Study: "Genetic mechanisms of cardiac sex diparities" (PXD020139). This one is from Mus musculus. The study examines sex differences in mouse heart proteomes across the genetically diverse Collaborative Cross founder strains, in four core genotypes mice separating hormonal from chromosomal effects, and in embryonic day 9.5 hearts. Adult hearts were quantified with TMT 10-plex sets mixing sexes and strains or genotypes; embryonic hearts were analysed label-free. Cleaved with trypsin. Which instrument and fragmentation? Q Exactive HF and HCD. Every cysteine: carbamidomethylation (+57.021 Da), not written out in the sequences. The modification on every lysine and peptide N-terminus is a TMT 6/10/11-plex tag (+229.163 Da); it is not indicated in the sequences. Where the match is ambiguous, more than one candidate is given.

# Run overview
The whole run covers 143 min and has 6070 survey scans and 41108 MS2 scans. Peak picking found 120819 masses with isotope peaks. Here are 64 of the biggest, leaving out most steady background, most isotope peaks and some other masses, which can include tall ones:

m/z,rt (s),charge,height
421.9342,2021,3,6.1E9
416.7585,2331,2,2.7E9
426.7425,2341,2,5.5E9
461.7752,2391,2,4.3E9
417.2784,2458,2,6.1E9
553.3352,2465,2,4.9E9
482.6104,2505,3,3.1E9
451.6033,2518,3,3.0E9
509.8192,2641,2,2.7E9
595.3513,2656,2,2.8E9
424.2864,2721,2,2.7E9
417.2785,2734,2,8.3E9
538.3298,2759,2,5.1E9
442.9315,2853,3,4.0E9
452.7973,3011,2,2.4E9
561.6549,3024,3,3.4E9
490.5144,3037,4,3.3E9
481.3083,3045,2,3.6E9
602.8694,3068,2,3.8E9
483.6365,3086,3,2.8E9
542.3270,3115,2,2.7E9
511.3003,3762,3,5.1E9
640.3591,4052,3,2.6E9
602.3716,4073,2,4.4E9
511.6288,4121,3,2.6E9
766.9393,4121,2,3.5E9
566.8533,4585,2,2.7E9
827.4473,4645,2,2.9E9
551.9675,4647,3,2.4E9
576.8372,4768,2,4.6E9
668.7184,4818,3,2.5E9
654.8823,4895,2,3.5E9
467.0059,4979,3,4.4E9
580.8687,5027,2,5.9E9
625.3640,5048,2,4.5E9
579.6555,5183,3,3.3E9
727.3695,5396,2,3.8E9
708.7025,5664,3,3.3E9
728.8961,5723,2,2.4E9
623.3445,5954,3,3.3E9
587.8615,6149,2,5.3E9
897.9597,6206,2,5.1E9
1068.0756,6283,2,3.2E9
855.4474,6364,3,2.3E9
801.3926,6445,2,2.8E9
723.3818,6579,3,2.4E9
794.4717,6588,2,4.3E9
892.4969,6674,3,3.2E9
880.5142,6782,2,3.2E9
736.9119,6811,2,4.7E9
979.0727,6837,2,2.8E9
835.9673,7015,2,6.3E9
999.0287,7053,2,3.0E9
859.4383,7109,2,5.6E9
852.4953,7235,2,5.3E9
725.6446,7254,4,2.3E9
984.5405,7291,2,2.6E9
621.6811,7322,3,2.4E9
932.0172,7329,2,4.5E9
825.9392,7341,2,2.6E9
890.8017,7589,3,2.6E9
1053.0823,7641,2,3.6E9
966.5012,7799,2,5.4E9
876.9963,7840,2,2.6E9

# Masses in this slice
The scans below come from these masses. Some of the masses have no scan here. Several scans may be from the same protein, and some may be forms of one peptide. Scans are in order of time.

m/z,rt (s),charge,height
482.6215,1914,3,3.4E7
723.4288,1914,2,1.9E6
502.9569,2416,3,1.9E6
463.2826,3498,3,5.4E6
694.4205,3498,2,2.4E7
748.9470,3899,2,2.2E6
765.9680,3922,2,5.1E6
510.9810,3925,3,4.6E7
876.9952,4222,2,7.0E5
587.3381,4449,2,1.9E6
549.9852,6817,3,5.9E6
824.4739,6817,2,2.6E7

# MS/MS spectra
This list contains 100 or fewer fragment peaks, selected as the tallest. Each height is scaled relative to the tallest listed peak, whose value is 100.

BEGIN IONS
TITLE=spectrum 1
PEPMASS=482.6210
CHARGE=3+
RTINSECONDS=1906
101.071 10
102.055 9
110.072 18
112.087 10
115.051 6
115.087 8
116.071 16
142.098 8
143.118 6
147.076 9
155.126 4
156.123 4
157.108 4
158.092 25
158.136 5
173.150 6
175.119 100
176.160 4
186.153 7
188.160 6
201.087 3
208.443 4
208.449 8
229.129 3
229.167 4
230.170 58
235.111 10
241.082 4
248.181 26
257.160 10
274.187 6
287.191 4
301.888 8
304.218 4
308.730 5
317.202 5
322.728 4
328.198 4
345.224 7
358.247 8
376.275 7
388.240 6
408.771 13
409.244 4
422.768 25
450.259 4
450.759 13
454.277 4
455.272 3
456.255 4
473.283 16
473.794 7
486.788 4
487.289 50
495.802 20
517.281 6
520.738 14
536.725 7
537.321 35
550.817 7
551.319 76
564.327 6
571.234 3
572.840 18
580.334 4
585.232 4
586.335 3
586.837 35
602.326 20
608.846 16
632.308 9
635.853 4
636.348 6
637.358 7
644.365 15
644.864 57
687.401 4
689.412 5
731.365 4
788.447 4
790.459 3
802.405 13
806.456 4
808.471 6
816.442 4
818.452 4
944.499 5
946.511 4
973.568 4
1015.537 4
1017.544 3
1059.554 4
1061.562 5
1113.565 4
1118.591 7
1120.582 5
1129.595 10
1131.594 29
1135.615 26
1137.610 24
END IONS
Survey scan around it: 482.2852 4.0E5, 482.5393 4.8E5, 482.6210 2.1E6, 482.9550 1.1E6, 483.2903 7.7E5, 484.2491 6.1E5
Leading candidate: GKAEEQAVR
Certainty: 0.99
Protein: Plectin (Plec, Q9QXS1)
Identified fragments: 101.071 (Imm-Q), 102.055 (Imm-E), 112.087 (Imm-R-NH3), 157.108 (y1-H2O), 158.092 (y1-NH3), 175.119 (y1), 230.170 (cleaved tag), 257.160 (y2-NH3), 274.187 (y2), 287.191 (b1), 322.728 (b2²⁺), 328.198 (y3-NH3), 345.224 (y3), 358.247 (b3²⁺), 422.768 (b4²⁺), 455.272 (y4-H2O), 456.255 (y4-NH3), 473.283 (y4), 487.289 (b5²⁺), 551.319 (b6²⁺), 580.334 (y8²⁺), 586.837 (b7²⁺), 602.326 (y5), 731.365 (y6), 802.405 (y7), 973.568 (b5)

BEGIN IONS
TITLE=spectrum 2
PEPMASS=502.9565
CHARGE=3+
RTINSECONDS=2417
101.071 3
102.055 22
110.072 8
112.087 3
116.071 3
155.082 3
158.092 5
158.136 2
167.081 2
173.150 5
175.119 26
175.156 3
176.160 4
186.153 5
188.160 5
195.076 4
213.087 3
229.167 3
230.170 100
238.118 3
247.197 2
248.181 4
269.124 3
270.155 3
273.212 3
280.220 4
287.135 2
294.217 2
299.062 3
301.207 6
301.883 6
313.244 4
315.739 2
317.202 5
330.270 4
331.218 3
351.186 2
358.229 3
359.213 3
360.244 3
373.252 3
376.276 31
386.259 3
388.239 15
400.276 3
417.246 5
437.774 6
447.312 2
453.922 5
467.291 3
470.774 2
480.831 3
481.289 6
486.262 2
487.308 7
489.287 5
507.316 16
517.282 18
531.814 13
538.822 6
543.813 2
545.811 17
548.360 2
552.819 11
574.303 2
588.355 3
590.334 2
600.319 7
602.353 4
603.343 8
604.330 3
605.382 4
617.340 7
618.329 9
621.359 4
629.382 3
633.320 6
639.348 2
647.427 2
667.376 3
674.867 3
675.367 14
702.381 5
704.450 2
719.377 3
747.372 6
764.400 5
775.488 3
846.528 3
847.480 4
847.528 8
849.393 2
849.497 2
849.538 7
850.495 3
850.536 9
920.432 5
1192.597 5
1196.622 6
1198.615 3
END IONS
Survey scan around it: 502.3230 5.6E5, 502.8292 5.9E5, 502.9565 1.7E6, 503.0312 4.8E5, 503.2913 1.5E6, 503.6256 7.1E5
Leading candidate: KASESELER
Certainty: 0.90
Protein: Plectin (Plec, Q9QXS1)
Identified fragments: 102.055 (Imm-E), 112.087 (Imm-R-NH3), 158.092 (y1-NH3), 175.119 (y1), 230.170 (cleaved tag), 287.135 (y2-NH3), 294.217 (b1²⁺), 373.252 (b3²⁺), 417.246 (y3), 437.774 (b4²⁺), 481.289 (b5²⁺), 545.811 (b6²⁺), 602.353 (b7²⁺), 633.320 (y5), 849.393 (y7), 920.432 (y8)

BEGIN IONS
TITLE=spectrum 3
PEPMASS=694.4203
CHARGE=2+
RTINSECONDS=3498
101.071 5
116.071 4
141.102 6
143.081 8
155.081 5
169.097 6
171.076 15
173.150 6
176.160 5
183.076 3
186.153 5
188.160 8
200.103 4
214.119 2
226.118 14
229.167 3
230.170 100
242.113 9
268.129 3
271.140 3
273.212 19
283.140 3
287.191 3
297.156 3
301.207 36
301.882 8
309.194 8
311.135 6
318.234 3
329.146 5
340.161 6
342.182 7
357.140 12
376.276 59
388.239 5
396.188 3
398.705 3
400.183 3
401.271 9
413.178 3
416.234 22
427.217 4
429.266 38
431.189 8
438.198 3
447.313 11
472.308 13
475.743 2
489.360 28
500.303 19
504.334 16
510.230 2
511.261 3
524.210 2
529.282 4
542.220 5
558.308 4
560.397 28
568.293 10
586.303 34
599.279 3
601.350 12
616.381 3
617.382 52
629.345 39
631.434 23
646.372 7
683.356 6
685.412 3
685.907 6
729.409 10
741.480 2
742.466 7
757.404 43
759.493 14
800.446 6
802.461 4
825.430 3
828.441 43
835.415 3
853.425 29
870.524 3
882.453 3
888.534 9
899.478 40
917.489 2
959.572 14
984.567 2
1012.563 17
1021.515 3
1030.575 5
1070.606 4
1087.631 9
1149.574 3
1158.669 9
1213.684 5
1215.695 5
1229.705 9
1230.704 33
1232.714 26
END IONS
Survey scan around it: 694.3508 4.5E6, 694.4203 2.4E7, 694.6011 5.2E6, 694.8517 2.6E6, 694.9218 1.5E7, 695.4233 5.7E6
Leading candidate: AQAEQAALK
Certainty: 0.99
Protein: Plectin (Plec, Q9QXS1)
Identified fragments: 101.071 (Imm-Q), 143.081 (internal AA), 200.103 (internal QA), 230.170 (cleaved tag), 271.140 (internal QAA), 273.212 (a1), 301.207 (b1), 311.135 (internal QAE-H2O), 329.146 (internal QAE), 376.276 (y1), 400.183 (internal AEQA), 401.271 (a2), 429.266 (b2), 472.308 (a3), 489.360 (y2), 500.303 (b3), 560.397 (y3), 601.350 (a4), 629.345 (b4), 631.434 (y4), 685.412 (precursor-H2O²⁺), 685.907 (precursor-NH3²⁺), 729.409 (a5), 742.466 (y5-NH3), 757.404 (b5), 759.493 (y5), 800.446 (a6), 828.441 (b6), 870.524 (y6-H2O), 882.453 (b7-NH3), 888.534 (y6), 899.478 (b7), 959.572 (y7), 984.567 (a8), 1012.563 (b8), 1070.606 (y8-NH3), 1087.631 (y8)

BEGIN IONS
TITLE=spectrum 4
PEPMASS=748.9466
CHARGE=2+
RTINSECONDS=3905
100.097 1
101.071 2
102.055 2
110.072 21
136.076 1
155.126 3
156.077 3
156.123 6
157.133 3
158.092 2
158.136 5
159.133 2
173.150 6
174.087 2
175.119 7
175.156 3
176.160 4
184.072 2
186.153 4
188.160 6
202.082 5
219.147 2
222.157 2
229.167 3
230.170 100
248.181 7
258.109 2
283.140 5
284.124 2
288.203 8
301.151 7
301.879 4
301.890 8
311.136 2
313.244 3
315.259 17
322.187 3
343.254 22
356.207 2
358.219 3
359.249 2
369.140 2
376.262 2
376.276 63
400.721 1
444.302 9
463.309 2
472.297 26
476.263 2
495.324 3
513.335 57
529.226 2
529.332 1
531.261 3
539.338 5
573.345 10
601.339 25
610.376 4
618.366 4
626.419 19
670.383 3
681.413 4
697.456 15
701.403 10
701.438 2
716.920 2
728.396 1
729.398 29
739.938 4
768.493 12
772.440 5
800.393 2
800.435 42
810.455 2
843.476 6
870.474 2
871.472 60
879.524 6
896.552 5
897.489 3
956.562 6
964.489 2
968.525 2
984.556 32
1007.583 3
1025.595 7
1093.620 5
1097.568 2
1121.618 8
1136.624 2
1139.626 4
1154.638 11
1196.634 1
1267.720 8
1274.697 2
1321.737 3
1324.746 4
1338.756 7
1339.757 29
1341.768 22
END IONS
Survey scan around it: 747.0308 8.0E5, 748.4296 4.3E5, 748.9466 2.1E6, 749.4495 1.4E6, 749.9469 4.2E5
Leading candidate: LEEQAALHK
Certainty: 0.99
Protein: Plectin (Plec, Q9QXS1)
Identified fragments: 101.071 (Imm-Q), 102.055 (Imm-E), 110.072 (Imm-H), 230.170 (cleaved tag), 258.109 (internal EQ), 315.259 (a1), 322.187 (internal ALH), 343.254 (b1), 359.249 (y1-NH3), 376.276 (y1), 444.302 (a2), 472.297 (b2), 495.324 (y2-H2O), 513.335 (y2), 573.345 (a3), 601.339 (b3), 626.419 (y3), 697.456 (y4), 701.403 (a4), 729.398 (b4), 739.938 (precursor-H2O²⁺), 768.493 (y5), 772.440 (a5), 800.435 (b5), 843.476 (a6), 871.472 (b6), 879.524 (y6-NH3), 896.552 (y6), 956.562 (a7), 984.556 (b7), 1007.583 (y7-H2O), 1025.595 (y7), 1093.620 (a8), 1121.618 (b8), 1136.624 (y8-H2O), 1154.638 (y8)

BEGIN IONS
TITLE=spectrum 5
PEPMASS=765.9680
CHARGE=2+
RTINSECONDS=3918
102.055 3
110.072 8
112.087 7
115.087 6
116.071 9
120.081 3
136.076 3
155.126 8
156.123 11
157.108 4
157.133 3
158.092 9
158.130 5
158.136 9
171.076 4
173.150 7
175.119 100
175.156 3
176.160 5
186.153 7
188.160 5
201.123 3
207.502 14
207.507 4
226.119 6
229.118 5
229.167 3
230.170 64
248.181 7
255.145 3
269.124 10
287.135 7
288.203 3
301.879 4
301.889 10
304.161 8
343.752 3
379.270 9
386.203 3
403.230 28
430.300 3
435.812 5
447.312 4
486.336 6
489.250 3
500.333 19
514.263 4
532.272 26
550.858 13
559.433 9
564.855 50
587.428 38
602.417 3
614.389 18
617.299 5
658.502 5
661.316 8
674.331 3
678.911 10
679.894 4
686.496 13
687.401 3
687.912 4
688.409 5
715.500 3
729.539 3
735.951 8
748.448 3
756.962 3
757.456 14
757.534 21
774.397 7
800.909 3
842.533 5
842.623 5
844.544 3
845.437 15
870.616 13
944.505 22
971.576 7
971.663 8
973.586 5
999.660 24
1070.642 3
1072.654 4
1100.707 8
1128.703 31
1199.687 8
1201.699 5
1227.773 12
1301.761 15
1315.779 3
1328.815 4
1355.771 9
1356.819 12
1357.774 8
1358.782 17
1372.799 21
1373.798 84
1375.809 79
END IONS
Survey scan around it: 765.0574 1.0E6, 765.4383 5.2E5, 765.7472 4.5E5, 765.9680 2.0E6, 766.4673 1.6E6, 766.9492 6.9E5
Leading candidate: KVALEEVER
Certainty: 0.99
Protein: Plectin (Plec, Q9QXS1)
Identified fragments: 102.055 (Imm-E), 112.087 (Imm-R-NH3), 157.108 (y1-H2O), 158.092 (y1-NH3), 175.119 (y1), 201.123 (internal EV-CO), 229.118 (internal EV), 230.170 (cleaved tag), 287.135 (y2-NH3), 304.161 (y2), 386.203 (y3-NH3), 403.230 (y3), 435.812 (b4²⁺), 500.333 (b5²⁺), 514.263 (y4-H2O), 532.272 (y4), 559.433 (a1), 564.855 (b6²⁺), 587.428 (b1), 614.389 (b7²⁺), 658.502 (a2), 661.316 (y5), 678.911 (b8²⁺), 686.496 (b2), 729.539 (a3), 756.962 (precursor-H2O²⁺), 757.456 (precursor-NH3²⁺), 757.534 (b3), 774.397 (y6), 842.623 (a4), 845.437 (y7), 870.616 (b4), 944.505 (y8), 971.663 (a5), 999.660 (b5), 1100.707 (a6), 1128.703 (b6), 1227.773 (b7), 1328.815 (a8), 1356.819 (b8)

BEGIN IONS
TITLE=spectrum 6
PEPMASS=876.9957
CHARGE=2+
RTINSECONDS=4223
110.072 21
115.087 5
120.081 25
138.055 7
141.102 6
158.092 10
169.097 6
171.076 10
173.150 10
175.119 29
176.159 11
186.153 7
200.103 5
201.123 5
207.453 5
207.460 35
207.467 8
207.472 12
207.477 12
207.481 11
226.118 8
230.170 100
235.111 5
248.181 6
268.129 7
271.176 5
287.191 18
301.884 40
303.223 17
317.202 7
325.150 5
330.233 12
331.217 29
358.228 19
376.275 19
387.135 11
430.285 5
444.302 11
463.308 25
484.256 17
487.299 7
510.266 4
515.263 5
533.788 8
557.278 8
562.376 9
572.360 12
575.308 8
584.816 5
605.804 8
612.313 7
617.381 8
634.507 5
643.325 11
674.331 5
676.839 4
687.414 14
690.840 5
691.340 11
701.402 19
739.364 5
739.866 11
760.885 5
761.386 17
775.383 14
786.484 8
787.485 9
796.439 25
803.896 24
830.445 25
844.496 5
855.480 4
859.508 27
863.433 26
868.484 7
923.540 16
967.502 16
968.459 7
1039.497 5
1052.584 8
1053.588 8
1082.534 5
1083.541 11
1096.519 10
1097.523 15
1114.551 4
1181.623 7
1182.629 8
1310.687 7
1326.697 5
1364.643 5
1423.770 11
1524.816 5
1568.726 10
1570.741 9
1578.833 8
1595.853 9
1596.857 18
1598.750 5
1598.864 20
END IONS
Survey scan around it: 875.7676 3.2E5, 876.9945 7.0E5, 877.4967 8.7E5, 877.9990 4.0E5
Leading candidate: TLQEEHVTVAQLR
Certainty: 0.99
Protein: Plectin (Plec, Q9QXS1)
Identified fragments: 110.072 (Imm-H), 158.092 (y1-NH3), 175.119 (y1), 230.170 (cleaved tag), 271.176 (y2-NH3), 303.223 (a1), 331.217 (b1), 444.302 (b2), 484.256 (b6²⁺), 487.299 (y4), 533.788 (b7²⁺), 572.360 (b3), 575.308 (b8-H2O²⁺), 687.414 (y6), 701.402 (b4), 786.484 (y7), 830.445 (b5), 868.484 (precursor-NH3²⁺), 923.540 (y8), 967.502 (b6), 1052.584 (y9), 1053.588 (y9 M+1), 1181.623 (y10), 1182.629 (y10 M+1)

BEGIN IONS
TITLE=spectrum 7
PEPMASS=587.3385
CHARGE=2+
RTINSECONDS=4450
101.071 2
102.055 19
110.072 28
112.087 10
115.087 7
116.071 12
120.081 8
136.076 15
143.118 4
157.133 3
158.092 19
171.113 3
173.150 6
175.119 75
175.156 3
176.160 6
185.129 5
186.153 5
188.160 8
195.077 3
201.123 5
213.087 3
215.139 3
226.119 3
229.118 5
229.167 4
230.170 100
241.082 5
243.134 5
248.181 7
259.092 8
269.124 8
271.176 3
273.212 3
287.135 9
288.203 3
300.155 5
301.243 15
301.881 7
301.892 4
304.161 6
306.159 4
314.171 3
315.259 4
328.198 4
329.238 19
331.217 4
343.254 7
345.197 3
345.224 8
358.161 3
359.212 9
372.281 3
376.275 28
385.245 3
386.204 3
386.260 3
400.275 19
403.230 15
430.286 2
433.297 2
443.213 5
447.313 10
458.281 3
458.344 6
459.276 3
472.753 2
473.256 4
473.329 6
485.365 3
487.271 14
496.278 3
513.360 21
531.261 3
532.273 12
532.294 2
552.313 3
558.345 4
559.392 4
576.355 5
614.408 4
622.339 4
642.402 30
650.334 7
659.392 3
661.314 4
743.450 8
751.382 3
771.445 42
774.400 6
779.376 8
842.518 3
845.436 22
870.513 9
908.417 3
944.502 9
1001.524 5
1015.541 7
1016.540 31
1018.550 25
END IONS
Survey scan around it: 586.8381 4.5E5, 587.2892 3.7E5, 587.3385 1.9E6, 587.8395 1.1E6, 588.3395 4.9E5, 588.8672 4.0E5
Against scan 5, the neutral mass is about 357.26 Da lighter. Shared peaks include that scan's y1, y2, y3, y4, y5, y6 and y7. Shifted by that mass: that scan's b2 to 329.238 (b1 here), b3 to 400.275 (b2 here), b4 to 513.360 (b3 here), b5 to 642.402 (b4 here), b6 to 771.445 (b5 here).
Leading candidate: VALEEVER
Certainty: 0.99
Protein: Plectin (Plec, Q9QXS1)
Identified fragments: 102.055 (Imm-E), 112.087 (Imm-R-NH3), 158.092 (y1-NH3), 175.119 (y1), 230.170 (cleaved tag), 287.135 (y2-NH3), 301.243 (a1), 304.161 (y2), 314.171 (internal ALE), 329.238 (b1), 358.161 (internal EEV), 372.281 (a2), 386.204 (y3-NH3), 400.275 (b2), 403.230 (y3), 443.213 (internal ALEE), 485.365 (a3), 513.360 (b3), 532.273 (y4), 614.408 (a4), 642.402 (b4), 661.314 (y5), 743.450 (a5), 771.445 (b5), 774.400 (y6), 842.518 (a6), 845.436 (y7), 870.513 (b6)

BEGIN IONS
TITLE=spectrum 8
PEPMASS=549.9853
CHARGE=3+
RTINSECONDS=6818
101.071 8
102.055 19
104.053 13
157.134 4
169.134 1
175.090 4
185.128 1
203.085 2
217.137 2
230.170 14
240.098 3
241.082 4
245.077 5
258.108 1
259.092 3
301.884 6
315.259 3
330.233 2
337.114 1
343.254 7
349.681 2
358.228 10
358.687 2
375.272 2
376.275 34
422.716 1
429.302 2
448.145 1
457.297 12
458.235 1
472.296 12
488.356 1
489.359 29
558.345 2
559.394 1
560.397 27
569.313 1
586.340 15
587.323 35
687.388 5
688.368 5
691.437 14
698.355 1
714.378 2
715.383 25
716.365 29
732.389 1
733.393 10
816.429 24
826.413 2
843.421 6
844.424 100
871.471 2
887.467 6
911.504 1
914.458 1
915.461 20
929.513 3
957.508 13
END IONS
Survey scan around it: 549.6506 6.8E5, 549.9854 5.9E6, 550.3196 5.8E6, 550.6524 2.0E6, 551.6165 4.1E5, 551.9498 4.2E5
Leading candidate: QVEEEIMALK
Certainty: 0.99
Protein: Plectin (Plec, Q9QXS1)
Identified fragments: 101.071 (Imm-Q), 102.055 (Imm-E), 104.053 (Imm-M), 157.134 (internal AL-CO), 175.090 (internal MA-CO), 185.128 (internal AL), 203.085 (internal MA), 230.170 (cleaved tag), 241.082 (internal EE-H2O), 259.092 (internal EE), 330.233 (a1), 358.228 (b1), 376.275 (y1), 429.302 (a2), 457.297 (b2), 489.359 (y2), 558.345 (a3), 560.397 (y3), 569.313 (b3-NH3), 586.340 (b3), 587.323 (y8-H2O²⁺), 687.388 (a4), 691.437 (y4), 698.355 (b4-NH3), 715.383 (b4), 816.429 (a5), 826.413 (b5-H2O), 844.424 (b5), 929.513 (a6), 957.508 (b6)

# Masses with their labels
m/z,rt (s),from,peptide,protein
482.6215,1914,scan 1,GKAEEQAVR,Plec
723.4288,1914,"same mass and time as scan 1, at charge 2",GKAEEQAVR,Plec
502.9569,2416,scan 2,KASESELER,Plec
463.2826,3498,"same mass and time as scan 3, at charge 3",AQAEQAALK,Plec
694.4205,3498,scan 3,AQAEQAALK,Plec
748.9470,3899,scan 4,LEEQAALHK,Plec
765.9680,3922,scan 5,KVALEEVER,Plec
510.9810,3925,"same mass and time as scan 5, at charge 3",KVALEEVER,Plec
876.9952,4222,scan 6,TLQEEHVTVAQLR,Plec
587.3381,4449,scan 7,VALEEVER,Plec
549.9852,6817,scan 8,QVEEEIMALK,Plec
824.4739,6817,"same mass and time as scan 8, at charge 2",QVEEEIMALK,Plec

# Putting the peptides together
- Scans 1, 2, 3, 4, 5, 6, 7 and 8: 8 peptides of Plectin (Plec, Q9QXS1). These scans cover residues 1740-1752, 1822-1830, 2025-2033, 2045-2053, 2067-2076, 2150-2158 and 2295-2303 of its 4691 residues.